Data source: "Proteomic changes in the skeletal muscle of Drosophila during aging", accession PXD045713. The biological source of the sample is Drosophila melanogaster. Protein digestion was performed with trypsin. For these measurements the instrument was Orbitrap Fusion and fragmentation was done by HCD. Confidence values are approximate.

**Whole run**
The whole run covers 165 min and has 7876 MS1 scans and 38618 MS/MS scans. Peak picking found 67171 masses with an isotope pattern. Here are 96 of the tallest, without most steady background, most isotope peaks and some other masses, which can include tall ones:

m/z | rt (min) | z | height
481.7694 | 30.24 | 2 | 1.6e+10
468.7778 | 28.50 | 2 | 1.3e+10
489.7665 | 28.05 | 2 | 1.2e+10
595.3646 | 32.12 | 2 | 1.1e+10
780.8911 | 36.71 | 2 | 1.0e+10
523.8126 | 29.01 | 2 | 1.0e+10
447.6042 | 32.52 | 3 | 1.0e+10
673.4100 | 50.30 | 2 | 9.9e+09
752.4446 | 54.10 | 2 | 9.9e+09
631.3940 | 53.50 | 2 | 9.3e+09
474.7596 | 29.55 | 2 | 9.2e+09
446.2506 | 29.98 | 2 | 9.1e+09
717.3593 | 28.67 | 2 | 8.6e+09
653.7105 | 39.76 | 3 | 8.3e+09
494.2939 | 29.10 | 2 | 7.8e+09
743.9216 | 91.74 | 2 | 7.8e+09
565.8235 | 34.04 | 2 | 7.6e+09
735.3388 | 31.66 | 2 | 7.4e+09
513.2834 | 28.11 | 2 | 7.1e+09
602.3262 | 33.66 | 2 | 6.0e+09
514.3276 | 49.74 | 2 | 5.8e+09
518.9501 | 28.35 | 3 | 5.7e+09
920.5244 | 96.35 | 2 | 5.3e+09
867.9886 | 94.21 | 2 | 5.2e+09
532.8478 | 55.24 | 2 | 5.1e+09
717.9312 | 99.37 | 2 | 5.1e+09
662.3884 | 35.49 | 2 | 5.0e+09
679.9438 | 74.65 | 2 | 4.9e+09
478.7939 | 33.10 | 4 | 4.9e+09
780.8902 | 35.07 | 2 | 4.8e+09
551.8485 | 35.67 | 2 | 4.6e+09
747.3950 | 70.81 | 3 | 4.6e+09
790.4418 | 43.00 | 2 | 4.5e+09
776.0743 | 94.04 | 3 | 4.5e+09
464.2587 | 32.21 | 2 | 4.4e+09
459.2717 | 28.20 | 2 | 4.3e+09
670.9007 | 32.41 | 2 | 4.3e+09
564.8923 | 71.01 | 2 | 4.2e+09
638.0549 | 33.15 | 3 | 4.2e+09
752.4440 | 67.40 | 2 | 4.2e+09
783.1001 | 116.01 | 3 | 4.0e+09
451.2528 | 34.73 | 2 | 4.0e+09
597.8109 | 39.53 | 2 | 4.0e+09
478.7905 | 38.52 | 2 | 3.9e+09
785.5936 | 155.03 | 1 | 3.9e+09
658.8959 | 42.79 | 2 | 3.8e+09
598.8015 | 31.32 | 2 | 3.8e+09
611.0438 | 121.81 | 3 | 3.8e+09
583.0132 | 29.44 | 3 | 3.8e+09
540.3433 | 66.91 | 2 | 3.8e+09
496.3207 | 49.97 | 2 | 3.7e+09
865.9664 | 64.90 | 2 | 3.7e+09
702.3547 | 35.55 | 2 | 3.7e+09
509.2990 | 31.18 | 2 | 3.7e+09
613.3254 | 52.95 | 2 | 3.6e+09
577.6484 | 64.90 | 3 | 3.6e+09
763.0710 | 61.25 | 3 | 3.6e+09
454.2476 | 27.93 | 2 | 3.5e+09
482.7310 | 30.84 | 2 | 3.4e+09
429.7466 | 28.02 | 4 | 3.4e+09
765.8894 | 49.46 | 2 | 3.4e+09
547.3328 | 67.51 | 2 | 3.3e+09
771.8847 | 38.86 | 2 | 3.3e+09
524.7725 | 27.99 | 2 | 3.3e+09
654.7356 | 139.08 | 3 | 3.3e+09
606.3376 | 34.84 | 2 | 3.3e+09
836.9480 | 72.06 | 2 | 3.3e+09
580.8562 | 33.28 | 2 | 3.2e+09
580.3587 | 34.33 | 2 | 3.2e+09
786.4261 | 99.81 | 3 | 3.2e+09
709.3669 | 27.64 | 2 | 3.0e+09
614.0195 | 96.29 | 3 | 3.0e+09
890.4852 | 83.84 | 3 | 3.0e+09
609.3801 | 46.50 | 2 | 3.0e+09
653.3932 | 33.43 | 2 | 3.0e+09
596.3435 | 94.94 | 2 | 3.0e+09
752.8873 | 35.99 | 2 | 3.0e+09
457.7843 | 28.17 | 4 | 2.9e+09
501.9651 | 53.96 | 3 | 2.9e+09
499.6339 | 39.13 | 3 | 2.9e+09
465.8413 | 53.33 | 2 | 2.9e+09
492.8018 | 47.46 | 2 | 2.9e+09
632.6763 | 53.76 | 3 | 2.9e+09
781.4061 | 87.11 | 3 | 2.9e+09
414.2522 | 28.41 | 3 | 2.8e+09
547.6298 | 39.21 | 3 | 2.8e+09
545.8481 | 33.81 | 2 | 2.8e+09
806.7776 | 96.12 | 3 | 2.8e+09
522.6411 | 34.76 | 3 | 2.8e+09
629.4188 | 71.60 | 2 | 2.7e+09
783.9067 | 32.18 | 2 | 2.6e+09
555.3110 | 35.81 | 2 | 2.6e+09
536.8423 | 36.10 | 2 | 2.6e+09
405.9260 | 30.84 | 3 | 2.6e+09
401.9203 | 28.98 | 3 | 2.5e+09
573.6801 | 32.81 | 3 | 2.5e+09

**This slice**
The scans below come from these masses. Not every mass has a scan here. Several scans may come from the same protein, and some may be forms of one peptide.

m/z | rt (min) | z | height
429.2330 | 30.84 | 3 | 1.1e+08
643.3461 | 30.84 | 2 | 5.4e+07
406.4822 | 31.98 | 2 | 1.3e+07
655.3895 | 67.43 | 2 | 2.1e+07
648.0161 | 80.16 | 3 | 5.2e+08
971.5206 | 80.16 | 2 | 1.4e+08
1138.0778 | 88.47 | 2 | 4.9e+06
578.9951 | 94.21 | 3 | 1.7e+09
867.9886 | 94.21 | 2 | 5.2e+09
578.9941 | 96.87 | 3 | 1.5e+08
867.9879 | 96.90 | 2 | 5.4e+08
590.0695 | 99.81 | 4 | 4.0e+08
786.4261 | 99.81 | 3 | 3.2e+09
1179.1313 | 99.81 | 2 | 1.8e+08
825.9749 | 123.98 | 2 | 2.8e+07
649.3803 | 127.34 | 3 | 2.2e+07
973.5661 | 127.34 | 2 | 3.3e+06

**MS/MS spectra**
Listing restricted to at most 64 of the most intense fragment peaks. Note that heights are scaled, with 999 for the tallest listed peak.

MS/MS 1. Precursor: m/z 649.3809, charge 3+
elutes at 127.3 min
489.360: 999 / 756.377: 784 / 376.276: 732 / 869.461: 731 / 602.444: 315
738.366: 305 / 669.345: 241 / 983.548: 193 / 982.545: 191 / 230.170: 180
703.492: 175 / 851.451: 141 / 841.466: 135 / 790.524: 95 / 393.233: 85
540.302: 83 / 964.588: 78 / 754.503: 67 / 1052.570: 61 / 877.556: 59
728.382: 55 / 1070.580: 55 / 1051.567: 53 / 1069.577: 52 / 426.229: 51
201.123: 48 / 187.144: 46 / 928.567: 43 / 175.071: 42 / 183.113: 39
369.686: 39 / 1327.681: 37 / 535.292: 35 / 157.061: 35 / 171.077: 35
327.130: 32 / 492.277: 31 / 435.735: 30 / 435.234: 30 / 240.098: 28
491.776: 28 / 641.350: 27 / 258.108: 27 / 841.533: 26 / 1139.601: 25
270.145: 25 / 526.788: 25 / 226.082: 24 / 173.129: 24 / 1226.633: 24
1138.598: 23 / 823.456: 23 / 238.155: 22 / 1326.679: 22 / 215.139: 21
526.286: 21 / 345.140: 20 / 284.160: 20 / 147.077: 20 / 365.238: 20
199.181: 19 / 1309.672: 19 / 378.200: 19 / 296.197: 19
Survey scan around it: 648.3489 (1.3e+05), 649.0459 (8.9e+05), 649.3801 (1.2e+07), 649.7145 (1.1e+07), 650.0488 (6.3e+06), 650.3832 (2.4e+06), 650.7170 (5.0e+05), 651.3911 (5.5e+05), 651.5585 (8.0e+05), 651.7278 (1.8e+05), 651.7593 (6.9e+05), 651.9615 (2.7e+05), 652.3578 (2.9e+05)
Candidate peptides:
- (+229.16)-YFESILSSSTLLK(+229.16), almost certain
Ion assignments: y1 +K(+229.16) (376.28) | y2 +L (489.36) | y3 +L (602.44) | y4 +T (703.49) | y5 +S (790.52) | y6 +S (877.56) | y7 +S (964.59) | b1 +(+229.16)-Y (393.23) | b2 +F (540.30) | b3 +E (669.35) | b4 +S (756.38) | b5 +I (869.46) | b6 +L (982.55) | b7 +S (1069.58) | b4-H2O (738.37) | b5-H2O (851.45) | b7-H2O (1051.57) | b8-H2O (1138.60) | b10-H2O (1326.68) | a1 (365.24) | a3 (641.35) | a4 (728.38) | a5 (841.47) | int(SS-CO) (147.08) | int(SS-H2O) (157.06) | int(SI-CO) (173.13) | int(SS) (175.07) | int(SI-H2O) (183.11) | int(TL-CO) (187.14) | int(SI) (201.12) | int(TL) (215.14) | whole tag (230.17) | b6 M+1 (983.55) | b7-H2O M+1 (1052.57) | b7 M+1 (1070.58) | b8-H2O M+1 (1139.60)

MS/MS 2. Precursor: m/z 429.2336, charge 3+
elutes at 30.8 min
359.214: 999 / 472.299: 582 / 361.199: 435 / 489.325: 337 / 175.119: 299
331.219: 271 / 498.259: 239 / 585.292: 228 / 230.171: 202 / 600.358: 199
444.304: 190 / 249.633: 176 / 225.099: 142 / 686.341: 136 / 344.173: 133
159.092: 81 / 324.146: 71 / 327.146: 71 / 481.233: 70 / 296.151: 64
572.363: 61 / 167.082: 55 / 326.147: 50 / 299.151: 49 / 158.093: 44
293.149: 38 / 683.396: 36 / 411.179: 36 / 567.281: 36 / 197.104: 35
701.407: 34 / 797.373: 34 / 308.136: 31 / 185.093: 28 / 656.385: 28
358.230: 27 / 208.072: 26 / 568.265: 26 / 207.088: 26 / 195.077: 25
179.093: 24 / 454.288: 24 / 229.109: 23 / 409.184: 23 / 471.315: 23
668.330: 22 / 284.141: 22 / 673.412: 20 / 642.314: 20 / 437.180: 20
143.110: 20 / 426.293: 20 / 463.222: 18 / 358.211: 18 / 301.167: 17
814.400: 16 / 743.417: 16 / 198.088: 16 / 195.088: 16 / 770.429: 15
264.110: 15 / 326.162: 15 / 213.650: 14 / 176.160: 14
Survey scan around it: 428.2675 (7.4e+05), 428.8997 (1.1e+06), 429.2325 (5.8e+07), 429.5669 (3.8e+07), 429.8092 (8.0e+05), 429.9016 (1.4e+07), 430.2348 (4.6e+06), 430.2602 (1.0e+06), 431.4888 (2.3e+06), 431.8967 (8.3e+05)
Candidate peptides:
- (+229.16)-ELQTSHWR, almost certain
Ion assignments: y1 +R (175.12) | y2 +W (361.20) | y3 +H (498.26) | y3++ (249.63) | y4 +S (585.29) | y4++ (293.15) | y5 +T (686.34) | y6 +Q (814.40) | b1 +(+229.16)-E (359.21) | b2 +L (472.30) | b3 +Q (600.36) | b4 +T (701.41) | y1-NH3 (158.09) | y2-NH3 (344.17) | y3-NH3 (481.23) | y4-H2O (567.28) | y4-NH3 (568.27) | y4-H2O++ (284.14) | y5-H2O (668.33) | y6-NH3 (797.37) | b2-H2O (454.29) | b4-H2O (683.40) | b5-H2O (770.43) | a1 (331.22) | a2 (444.30) | a3 (572.36) | a4 (673.41) | int(SH-CO) (197.10) | int(SH-H2O) (207.09) | int(SH) (225.10) | int(HW-CO) (296.15) | int(TSH-H2O) (308.14) | int(HW) (324.15) | int(TSH) (326.15) | int(SHW) (411.18) | imm. W (159.09) | whole tag (230.17)

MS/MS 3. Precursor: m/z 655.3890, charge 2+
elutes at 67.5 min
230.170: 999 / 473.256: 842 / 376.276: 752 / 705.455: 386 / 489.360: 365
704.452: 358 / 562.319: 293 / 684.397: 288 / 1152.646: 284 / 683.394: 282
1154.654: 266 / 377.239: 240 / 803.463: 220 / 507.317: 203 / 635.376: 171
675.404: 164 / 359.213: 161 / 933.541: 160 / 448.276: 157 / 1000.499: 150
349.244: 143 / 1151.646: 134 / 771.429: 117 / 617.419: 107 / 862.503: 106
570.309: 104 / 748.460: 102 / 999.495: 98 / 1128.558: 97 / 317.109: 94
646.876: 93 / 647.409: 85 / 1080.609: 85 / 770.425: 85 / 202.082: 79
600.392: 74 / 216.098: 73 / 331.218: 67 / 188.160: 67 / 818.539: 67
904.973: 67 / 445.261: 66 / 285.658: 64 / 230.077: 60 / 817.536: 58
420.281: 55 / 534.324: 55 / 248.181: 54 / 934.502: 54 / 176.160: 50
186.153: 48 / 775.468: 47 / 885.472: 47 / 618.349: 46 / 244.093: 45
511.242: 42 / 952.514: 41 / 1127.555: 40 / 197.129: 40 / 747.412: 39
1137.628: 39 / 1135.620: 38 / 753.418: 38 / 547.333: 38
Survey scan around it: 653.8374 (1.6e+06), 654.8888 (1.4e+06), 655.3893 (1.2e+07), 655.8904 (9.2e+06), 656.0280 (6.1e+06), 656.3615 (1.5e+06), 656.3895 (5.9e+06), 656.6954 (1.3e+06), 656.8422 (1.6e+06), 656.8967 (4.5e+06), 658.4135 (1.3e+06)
Candidate peptides:
- (+229.16)-FANLQMK(+229.16), almost certain
Ion assignments: y1 +K(+229.16) (376.28) | y2 +M (507.32) | y3 +Q (635.38) | y4 +L (748.46) | y5 +N (862.50) | y6 +A (933.54) | b1 +(+229.16)-F (377.24) | b2 +A (448.28) | b3 +N (562.32) | b4 +L (675.40) | b5 +Q (803.46) | b6 +M (934.50) | y3-NH3 (618.35) | a1 (349.24) | a2 (420.28) | a3 (534.32) | a4 (647.41) | a5 (775.47) | precursor-NH3++ (646.88) | whole tag (230.17)

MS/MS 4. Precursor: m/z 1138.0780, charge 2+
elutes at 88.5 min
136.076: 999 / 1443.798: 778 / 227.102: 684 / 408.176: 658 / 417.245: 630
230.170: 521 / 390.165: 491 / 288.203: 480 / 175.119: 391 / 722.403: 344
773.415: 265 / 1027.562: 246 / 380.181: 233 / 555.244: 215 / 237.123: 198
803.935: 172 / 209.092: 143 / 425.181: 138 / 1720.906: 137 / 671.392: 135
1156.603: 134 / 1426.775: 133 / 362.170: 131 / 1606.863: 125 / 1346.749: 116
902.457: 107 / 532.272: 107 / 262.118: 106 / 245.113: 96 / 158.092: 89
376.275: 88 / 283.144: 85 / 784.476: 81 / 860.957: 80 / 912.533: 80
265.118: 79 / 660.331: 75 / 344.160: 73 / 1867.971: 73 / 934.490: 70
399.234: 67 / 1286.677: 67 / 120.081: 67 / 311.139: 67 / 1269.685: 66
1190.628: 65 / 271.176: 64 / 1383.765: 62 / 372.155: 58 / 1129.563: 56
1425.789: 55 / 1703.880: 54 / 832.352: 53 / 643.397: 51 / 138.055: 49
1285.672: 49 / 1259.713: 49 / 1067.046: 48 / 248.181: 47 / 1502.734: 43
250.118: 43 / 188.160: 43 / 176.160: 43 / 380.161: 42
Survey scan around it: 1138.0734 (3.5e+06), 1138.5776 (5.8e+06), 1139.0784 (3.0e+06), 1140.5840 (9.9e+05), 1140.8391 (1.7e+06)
Candidate peptides:
- (+42.01)-TTYFNYPSK(+229.16)ELQDELR, almost certain
Ion assignments: y1 +R (175.12) | y2 +L (288.20) | y3 +E (417.25) | y4 +D (532.27) | y5 +Q (660.33) | y6 +L (773.42) | y7 +E (902.46) | y8 +K(+229.16) (1259.71) | y9 +S (1346.75) | y10 +P (1443.80) | y10++ (722.40) | y11 +Y (1606.86) | y11++ (803.94) | y12 +N (1720.91) | y12++ (860.96) | y13 +F (1867.97) | y13++ (934.49) | b2 +(+42.01)-TT (245.11) | b3 +Y (408.18) | b4 +F (555.24) | b6 +NY (832.35) | b10 (1502.73) | y1-NH3 (158.09) | y2-NH3 (271.18) | y3-H2O (399.23) | y10-H2O (1425.79) | y10-NH3 (1426.78) | y12-NH3 (1703.88) | b2-H2O (227.10) | b3-H2O (390.17) | a3 (380.18) | precursor-NH3++ (1129.56) | int(TY-CO) (237.12) | int(FN) (262.12) | int(TY) (265.12) | int(YF-CO) (283.14) | int(YF) (311.14) | int(YFN) (425.18) | int(PSK(+229.16)E) (671.39) | int(PSK(+229.16)EL) (784.48) | int(PSK(+229.16)ELQ) (912.53) | imm. F (120.08) | imm. Y (136.08) | whole tag (230.17)

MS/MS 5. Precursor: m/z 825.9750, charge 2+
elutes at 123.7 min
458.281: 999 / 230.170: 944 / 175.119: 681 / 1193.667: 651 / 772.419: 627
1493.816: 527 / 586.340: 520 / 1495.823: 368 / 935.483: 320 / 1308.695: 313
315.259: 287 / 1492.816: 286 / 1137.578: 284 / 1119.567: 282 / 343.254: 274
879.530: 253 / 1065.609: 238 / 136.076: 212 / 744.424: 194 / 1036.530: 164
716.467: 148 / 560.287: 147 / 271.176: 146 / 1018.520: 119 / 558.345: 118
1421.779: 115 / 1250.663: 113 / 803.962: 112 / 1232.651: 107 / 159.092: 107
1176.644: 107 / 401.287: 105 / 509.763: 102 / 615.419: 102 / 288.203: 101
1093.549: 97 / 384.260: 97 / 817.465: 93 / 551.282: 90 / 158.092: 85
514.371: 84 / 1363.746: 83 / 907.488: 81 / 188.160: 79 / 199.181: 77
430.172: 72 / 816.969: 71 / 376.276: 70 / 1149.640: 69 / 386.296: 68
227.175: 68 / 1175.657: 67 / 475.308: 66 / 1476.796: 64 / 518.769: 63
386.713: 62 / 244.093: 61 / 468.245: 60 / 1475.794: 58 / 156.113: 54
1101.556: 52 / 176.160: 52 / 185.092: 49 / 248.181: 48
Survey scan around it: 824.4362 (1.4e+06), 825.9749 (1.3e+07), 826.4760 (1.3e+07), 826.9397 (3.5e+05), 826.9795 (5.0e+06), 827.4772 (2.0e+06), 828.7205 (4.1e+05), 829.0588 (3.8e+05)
Candidate peptides:
- (+229.16)-LDQWYTTILLR, almost certain
Ion assignments: y1 +R (175.12) | y2 +L (288.20) | y3 +L (401.29) | y4 +I (514.37) | y5 +T (615.42) | y6 +T (716.47) | y7 +Y (879.53) | y8 +W (1065.61) | y9 +Q (1193.67) | y10 +D (1308.70) | b1 +(+229.16)-L (343.25) | b2 +D (458.28) | b3 +Q (586.34) | b4 +W (772.42) | b5 +Y (935.48) | b6 +T (1036.53) | b7 +T (1137.58) | b8 +I (1250.66) | b9 +L (1363.75) | y1-NH3 (158.09) | y2-NH3 (271.18) | y3-NH3 (384.26) | y9-H2O (1175.66) | y9-NH3 (1176.64) | b6-H2O (1018.52) | b7-H2O (1119.57) | b8-H2O (1232.65) | a1 (315.26) | a3 (558.35) | a4 (744.42) | a5 (907.49) | precursor-H2O++ (816.97) | precursor-NH3++ (817.47) | int(IL-CO) (199.18) | int(IL) (227.18) | int(DQ) (244.09) | int(DQW) (430.17) | imm. Y (136.08) | imm. W (159.09) | whole tag (230.17)

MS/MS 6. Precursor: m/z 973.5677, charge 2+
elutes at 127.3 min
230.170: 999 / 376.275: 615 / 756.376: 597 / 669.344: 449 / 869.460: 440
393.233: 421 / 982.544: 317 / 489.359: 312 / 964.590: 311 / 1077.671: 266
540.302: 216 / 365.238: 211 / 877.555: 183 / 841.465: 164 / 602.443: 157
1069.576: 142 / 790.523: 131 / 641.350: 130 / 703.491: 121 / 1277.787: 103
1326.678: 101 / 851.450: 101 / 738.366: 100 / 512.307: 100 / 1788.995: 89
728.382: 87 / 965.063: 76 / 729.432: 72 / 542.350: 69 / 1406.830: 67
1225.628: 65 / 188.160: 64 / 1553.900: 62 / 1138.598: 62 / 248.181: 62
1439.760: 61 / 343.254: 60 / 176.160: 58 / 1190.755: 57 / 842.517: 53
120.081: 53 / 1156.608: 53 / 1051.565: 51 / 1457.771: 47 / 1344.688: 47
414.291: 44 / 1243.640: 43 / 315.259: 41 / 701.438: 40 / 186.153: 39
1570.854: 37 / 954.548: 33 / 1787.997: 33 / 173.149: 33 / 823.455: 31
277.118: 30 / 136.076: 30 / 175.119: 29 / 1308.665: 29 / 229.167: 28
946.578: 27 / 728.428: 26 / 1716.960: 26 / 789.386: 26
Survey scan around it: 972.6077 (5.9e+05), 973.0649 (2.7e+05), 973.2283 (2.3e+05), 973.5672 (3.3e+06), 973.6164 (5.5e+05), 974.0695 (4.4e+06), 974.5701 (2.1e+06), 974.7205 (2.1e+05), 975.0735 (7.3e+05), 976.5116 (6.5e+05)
Same neutral mass as scan 1, at another charge and at about the same time. Shared peaks include scan 1's b7, y1, y2, y3, y4, y5, y6 and y7.
Candidate peptides:
- (+229.16)-YFESILSSSTLLK(+229.16), almost certain
Ion assignments: y1 +K(+229.16) (376.28) | y2 +L (489.36) | y3 +L (602.44) | y4 +T (703.49) | y5 +S (790.52) | y6 +S (877.56) | y7 +S (964.59) | y8 +L (1077.67) | y9 +I (1190.76) | y10 +S (1277.79) | y11 +E (1406.83) | y12 +F (1553.90) | b1 +(+229.16)-Y (393.23) | b2 +F (540.30) | b3 +E (669.34) | b4 +S (756.38) | b5 +I (869.46) | b6 +L (982.54) | b7 +S (1069.58) | b8 +S (1156.61) | b9 +S (1243.64) | b10 +T (1344.69) | b11 +L (1457.77) | b12 +L (1570.85) | y7-H2O (946.58) | b4-H2O (738.37) | b5-H2O (851.45) | b7-H2O (1051.57) | b8-H2O (1138.60) | b9-H2O (1225.63) | b10-H2O (1326.68) | b11-H2O (1439.76) | a1 (365.24) | a2 (512.31) | a3 (641.35) | a4 (728.38) | a5 (841.47) | a6 (954.55) | int(FE) (277.12) | imm. F (120.08) | imm. Y (136.08) | whole tag (230.17)

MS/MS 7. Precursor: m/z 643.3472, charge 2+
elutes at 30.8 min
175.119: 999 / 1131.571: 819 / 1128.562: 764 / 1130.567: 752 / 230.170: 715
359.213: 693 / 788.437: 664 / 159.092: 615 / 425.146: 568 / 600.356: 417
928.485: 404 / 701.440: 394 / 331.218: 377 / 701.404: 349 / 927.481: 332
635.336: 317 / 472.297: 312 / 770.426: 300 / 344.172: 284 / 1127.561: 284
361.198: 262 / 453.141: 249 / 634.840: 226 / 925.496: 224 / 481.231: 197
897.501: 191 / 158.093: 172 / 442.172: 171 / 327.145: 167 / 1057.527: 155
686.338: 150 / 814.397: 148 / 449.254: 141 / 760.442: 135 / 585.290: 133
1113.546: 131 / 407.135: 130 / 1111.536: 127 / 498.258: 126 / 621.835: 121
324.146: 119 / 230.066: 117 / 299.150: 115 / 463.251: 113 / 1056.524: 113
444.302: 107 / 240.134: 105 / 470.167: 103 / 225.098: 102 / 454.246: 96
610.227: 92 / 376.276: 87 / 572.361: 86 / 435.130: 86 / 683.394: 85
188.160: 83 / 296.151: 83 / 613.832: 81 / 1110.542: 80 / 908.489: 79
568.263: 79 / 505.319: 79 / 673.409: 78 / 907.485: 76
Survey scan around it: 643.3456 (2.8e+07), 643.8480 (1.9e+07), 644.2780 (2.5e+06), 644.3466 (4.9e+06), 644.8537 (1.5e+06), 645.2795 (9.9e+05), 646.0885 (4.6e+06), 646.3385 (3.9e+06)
The same neutral mass as scan 2, in a different charge state and at about the same time. Shared peaks include scan 2's b3, b4, y1, y2, y3, y4, y5 and y6.
Candidate peptides:
- (+229.16)-ELQTSHWR, almost certain
Ion assignments: y1 +R (175.12) | y2 +W (361.20) | y3 +H (498.26) | y4 +S (585.29) | y5 +T (686.34) | y6 +Q (814.40) | y7 +L (927.48) | b1 +(+229.16)-E (359.21) | b2 +L (472.30) | b3 +Q (600.36) | b4 +T (701.40) | b5 +S (788.44) | b6 +H (925.50) | b6++ (463.25) | y1-NH3 (158.09) | y2-NH3 (344.17) | y3-NH3 (481.23) | y4-NH3 (568.26) | b4-H2O (683.39) | b5-H2O (770.43) | b6-H2O (907.49) | b6-H2O++ (454.25) | a1 (331.22) | a2 (444.30) | a3 (572.36) | a4 (673.41) | a5 (760.44) | a6 (897.50) | precursor-NH3++ (634.84) | int(SH) (225.10) | int(HW-CO) (296.15) | int(HW) (324.15) | imm. W (159.09) | whole tag (230.17) | precursor-NH3++ M+1 (635.34) | b6-H2O M+1 (908.49)

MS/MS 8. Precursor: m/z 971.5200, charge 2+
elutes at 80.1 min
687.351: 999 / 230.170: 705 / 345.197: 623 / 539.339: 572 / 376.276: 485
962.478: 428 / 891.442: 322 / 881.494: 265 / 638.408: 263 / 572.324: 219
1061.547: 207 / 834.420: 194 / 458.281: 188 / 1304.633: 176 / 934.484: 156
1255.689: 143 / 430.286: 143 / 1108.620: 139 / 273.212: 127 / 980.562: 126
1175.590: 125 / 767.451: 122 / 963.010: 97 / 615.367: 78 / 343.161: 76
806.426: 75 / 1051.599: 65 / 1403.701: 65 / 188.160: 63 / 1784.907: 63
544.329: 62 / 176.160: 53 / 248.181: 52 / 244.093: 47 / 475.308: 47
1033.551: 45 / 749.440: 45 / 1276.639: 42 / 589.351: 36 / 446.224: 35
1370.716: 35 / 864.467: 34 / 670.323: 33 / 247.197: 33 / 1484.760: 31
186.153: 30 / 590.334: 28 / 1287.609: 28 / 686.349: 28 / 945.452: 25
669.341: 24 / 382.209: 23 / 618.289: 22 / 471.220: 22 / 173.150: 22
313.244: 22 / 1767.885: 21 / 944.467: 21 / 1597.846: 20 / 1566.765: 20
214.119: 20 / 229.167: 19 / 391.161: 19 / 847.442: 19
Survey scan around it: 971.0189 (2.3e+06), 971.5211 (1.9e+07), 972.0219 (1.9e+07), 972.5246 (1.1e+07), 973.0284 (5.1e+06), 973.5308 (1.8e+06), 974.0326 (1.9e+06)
Candidate peptides:
- (+229.16)-DLNDFGAVNEVYK(+229.16), almost certain
Ion assignments: y1 +K(+229.16) (376.28) | y2 +Y (539.34) | y3 +V (638.41) | y4 +E (767.45) | y5 +N (881.49) | y6 +V (980.56) | y7 +A (1051.60) | y8 +G (1108.62) | y9 +F (1255.69) | y10 +D (1370.72) | y11 +N (1484.76) | y12 +L (1597.85) | b1 +(+229.16)-D (345.20) | b2 +L (458.28) | b3 +N (572.32) | b4 +D (687.35) | b5 +F (834.42) | b6 +G (891.44) | b7 +A (962.48) | b8 +V (1061.55) | b9 +N (1175.59) | b10 +E (1304.63) | b11 +V (1403.70) | b12 +Y (1566.77) | y4-H2O (749.44) | y5-NH3 (864.47) | b4-H2O (669.34) | b4-NH3 (670.32) | b7-H2O (944.47) | b7-NH3 (945.45) | b10-NH3 (1287.61) | a2 (430.29) | a3 (544.33) | a5 (806.43) | a7 (934.48) | a8 (1033.55) | a10 (1276.64) | precursor-NH3++ (963.01) | int(VN) (214.12) | int(NE) (244.09) | int(LND) (343.16) | int(DFGA) (391.16) | whole tag (230.17)

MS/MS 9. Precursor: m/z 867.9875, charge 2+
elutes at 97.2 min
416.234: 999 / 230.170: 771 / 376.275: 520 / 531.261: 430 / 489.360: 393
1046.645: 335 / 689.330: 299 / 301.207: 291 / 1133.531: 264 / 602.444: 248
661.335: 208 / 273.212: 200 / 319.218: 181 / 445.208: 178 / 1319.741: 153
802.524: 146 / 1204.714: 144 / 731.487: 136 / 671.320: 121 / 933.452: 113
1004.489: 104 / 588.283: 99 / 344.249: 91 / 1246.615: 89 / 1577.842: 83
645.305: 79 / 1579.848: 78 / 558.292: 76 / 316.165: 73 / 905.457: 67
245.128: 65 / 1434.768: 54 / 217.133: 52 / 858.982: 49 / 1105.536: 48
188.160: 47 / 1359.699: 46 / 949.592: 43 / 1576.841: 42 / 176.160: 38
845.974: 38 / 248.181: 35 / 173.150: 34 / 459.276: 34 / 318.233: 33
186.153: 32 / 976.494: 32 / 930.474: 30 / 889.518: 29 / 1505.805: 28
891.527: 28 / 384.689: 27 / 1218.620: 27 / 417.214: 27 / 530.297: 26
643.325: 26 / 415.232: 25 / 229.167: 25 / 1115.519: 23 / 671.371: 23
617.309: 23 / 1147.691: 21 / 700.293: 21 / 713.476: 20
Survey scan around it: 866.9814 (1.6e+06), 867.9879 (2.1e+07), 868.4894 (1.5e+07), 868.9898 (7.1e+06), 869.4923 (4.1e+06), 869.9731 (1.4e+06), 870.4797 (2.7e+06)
Candidate peptides:
- (+229.16)-ADDGTPFAEILK(+229.16), almost certain
Ion assignments: y1 +K(+229.16) (376.28) | y2 +L (489.36) | y3 +I (602.44) | y4 +E (731.49) | y5 +A (802.52) | y6 +F (949.59) | y7 +P (1046.65) | y8 +T (1147.69) | y9 +G (1204.71) | y10 +D (1319.74) | y11 +D (1434.77) | b1 +(+229.16)-A (301.21) | b2 +D (416.23) | b3 +D (531.26) | b4 +G (588.28) | b5 +T (689.33) | b7 +PF (933.45) | b8 +A (1004.49) | b9 +E (1133.53) | b10 +I (1246.62) | b11 +L (1359.70) | y4-H2O (713.48) | b5-H2O (671.32) | b9-H2O (1115.52) | a1 (273.21) | a5 (661.34) | a7 (905.46) | a8 (976.49) | a9 (1105.54) | a10 (1218.62) | precursor-H2O++ (858.98) | int(PF-CO) (217.13) | int(PF) (245.13) | int(PFA) (316.17) | int(TPFA) (417.21) | int(PFAE) (445.21) | int(PFAEI) (558.29) | int(PFAEIL) (671.37) | whole tag (230.17)

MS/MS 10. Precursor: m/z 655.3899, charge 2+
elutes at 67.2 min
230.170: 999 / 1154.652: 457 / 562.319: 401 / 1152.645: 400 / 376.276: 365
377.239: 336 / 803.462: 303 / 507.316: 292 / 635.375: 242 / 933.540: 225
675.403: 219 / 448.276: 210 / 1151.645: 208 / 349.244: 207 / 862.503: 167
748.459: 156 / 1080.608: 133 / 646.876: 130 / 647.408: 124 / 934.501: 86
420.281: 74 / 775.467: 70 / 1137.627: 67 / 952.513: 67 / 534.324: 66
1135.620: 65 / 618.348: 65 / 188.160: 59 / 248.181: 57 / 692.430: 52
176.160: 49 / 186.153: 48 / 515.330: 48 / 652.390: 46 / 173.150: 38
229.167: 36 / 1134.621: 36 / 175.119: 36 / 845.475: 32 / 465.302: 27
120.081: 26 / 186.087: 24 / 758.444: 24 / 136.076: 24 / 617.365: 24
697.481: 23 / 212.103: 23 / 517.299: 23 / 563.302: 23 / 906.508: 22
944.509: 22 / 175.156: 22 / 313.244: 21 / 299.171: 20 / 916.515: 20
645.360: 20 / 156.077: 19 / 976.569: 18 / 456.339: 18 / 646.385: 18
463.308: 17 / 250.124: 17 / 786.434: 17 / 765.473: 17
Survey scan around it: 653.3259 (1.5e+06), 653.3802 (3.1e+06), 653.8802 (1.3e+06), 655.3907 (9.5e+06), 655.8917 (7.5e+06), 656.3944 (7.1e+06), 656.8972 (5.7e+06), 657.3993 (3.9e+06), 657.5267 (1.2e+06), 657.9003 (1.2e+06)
The same precursor as scan 3 and at about the same time. Shared peaks include that scan's b5, b6, y1, y2, y3, y4, y5 and y6.
Candidate peptides:
- (+229.16)-FANLQMK(+229.16), almost certain
Ion assignments: y1 +K(+229.16) (376.28) | y2 +M (507.32) | y3 +Q (635.38) | y4 +L (748.46) | y5 +N (862.50) | y6 +A (933.54) | b1 +(+229.16)-F (377.24) | b2 +A (448.28) | b3 +N (562.32) | b4 +L (675.40) | b5 +Q (803.46) | b6 +M (934.50) | y3-H2O (617.37) | y3-NH3 (618.35) | y5-NH3 (845.48) | y6-NH3 (916.52) | b5-NH3 (786.43) | a1 (349.24) | a2 (420.28) | a3 (534.32) | a4 (647.41) | a5 (775.47) | a6 (906.51) | precursor-H2O++ (646.39) | precursor-NH3++ (646.88) | int(AN) (186.09) | int(ANL) (299.17) | imm. F (120.08) | whole tag (230.17)

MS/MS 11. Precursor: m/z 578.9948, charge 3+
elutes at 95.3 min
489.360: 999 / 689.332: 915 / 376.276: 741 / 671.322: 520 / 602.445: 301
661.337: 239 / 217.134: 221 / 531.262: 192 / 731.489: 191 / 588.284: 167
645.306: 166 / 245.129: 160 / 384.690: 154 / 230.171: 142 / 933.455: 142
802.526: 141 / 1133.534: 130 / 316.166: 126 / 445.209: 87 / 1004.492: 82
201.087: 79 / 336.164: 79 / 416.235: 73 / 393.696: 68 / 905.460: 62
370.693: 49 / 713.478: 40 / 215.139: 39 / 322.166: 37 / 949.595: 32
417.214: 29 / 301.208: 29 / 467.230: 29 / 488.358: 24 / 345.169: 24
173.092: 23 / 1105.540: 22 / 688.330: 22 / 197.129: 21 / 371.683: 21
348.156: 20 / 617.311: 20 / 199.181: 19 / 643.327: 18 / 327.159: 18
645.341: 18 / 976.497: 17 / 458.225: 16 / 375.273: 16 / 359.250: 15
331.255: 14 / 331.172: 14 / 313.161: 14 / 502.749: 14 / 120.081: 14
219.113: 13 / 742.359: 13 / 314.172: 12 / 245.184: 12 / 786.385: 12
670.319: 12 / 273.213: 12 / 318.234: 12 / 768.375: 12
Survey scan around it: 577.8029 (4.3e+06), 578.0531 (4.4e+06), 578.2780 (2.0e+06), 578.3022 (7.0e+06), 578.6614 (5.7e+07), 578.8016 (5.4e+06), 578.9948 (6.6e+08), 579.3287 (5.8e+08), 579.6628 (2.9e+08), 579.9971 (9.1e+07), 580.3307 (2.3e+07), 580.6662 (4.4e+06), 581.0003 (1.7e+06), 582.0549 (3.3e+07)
The same neutral mass as scan 9, at another charge, but 2 min earlier. The peaks in common include scan 9's b8, b9, y1, y2, y3, y4, y5 and y6.
Candidate peptides:
- (+229.16)-ADDGTPFAEILK(+229.16), almost certain
Ion assignments: y1 +K(+229.16) (376.28) | y2 +L (489.36) | y2++ (245.18) | y3 +I (602.45) | y4 +E (731.49) | y5 +A (802.53) | y6 +F (949.60) | b1 +(+229.16)-A (301.21) | b2 +D (416.24) | b3 +D (531.26) | b4 +G (588.28) | b5 +T (689.33) | b6 +P (786.39) | b7 +F (933.46) | b8 +A (1004.49) | b9 +E (1133.53) | y1-NH3 (359.25) | y4-H2O (713.48) | b5-H2O (671.32) | b6-H2O (768.38) | a1 (273.21) | a5 (661.34) | a7 (905.46) | a8 (976.50) | a9 (1105.54) | int(AE-CO) (173.09) | int(AE) (201.09) | int(PF-CO) (217.13) | int(FA) (219.11) | int(PF) (245.13) | int(AEI) (314.17) | int(PFA) (316.17) | int(FAE) (348.16) | int(TPFA) (417.21) | int(PFAE) (445.21) | imm. F (120.08) | whole tag (230.17)

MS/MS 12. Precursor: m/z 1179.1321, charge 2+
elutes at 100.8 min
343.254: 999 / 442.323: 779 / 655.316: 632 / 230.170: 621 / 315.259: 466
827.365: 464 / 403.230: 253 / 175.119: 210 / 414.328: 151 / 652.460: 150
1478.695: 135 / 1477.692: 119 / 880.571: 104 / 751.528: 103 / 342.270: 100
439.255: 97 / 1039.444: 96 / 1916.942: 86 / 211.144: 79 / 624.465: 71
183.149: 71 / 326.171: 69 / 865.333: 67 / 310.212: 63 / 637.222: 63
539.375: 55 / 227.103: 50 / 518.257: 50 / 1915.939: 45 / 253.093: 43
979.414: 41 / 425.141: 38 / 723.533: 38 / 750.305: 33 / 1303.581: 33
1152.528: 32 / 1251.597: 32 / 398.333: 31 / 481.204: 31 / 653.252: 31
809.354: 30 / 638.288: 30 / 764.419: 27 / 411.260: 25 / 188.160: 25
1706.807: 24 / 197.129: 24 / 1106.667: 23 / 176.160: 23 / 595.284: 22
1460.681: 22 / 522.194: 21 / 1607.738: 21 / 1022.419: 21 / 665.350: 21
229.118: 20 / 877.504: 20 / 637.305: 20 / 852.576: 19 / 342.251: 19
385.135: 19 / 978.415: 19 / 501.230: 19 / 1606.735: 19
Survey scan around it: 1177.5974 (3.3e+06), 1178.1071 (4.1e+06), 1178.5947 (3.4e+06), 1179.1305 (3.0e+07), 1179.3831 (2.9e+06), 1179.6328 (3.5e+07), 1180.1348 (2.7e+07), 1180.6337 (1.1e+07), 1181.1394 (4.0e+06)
Candidate peptides:
- (+229.16)-IVPIVEPEVLPDGDHDLDR, almost certain
Ion assignments: y1 +R (175.12) | y3 +LD (403.23) | y4 +D (518.26) | y5 +H (655.32) | y7 +GD (827.37) | y9 +PD (1039.44) | y10 +L (1152.53) | y11 +V (1251.60) | y13 +PE (1477.69) | y14 +E (1606.74) | y17 +PIV (1915.94) | b1 +(+229.16)-I (343.25) | b2 +V (442.32) | b3 +P (539.38) | b4 +I (652.46) | b5 +V (751.53) | b6 +E (880.57) | b8 +PE (1106.67) | y4-NH3 (501.23) | y5-H2O (637.31) | y5-NH3 (638.29) | y7-H2O (809.35) | y9-NH3 (1022.42) | a1 (315.26) | a2 (414.33) | a4 (624.47) | a5 (723.53) | a6 (852.58) | int(PI-CO) (183.15) | int(VP) (197.13) | int(PI) (211.14) | int(EP) (227.10) | int(VE) (229.12) | int(DH) (253.09) | int(VPI) (310.21) | int(VEP) (326.17) | int(PDGD) (385.14) | int(DGDH) (425.14) | int(PIVE) (439.26) | int(DHDL) (481.20) | int(PDGDH) (522.19) | int(PDGDHD) (637.22) | int(PIVEPE) (665.35) | whole tag (230.17) | y13 M+1 (1478.70) | y14 M+1 (1607.74) | y17 M+1 (1916.94)

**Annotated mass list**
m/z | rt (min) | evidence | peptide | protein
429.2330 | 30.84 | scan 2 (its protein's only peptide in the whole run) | (+229.16)-ELQTSHWR | Glycogen debranching enzyme (C7LAB1) (rests on one peptide)
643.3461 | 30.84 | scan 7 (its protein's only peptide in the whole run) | (+229.16)-ELQTSHWR | Glycogen debranching enzyme (C7LAB1) (rests on one peptide)
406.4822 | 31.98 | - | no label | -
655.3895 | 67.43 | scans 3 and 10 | (+229.16)-FANLQMK(+229.16) | Cyp4d21
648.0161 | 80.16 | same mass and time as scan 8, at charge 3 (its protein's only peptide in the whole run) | (+229.16)-DLNDFGAVNEVYK(+229.16) | UK114 (rests on one peptide)
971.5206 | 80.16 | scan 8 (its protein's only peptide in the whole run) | (+229.16)-DLNDFGAVNEVYK(+229.16) | UK114 (rests on one peptide)
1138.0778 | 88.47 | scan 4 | (+42.01)-TTYFNYPSK(+229.16)ELQDELR | Ald1
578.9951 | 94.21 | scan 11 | (+229.16)-ADDGTPFAEILK(+229.16) | Ald1
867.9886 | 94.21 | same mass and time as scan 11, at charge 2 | (+229.16)-ADDGTPFAEILK(+229.16) | Ald1
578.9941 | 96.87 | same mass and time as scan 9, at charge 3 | (+229.16)-ADDGTPFAEILK(+229.16) | Ald1
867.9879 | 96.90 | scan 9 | (+229.16)-ADDGTPFAEILK(+229.16) | Ald1
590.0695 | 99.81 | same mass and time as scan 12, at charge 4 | (+229.16)-IVPIVEPEVLPDGDHDLDR | Ald1
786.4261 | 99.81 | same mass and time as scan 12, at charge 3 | (+229.16)-IVPIVEPEVLPDGDHDLDR | Ald1
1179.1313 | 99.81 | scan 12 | (+229.16)-IVPIVEPEVLPDGDHDLDR | Ald1
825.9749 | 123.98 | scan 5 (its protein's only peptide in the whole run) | (+229.16)-LDQWYTTILLR | alphaSnap (rests on one peptide)
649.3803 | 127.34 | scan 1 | (+229.16)-YFESILSSSTLLK(+229.16) | Cyp4d21
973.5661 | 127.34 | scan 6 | (+229.16)-YFESILSSSTLLK(+229.16) | Cyp4d21

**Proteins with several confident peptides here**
- Scans 1, 3, 6 and 10: 2 peptides of Probable cytochrome P450 4d21 (Cyp4d21, Q9VLZ7). These scans cover residues 88-100 and 461-467 of its 511 residues.
- Scans 4, 9, 11 and 12: 3 peptides of Fructose-bisphosphate aldolase (Ald1, P07764). These scans cover residues 2-17, 88-99 and 183-201 of its 361 residues.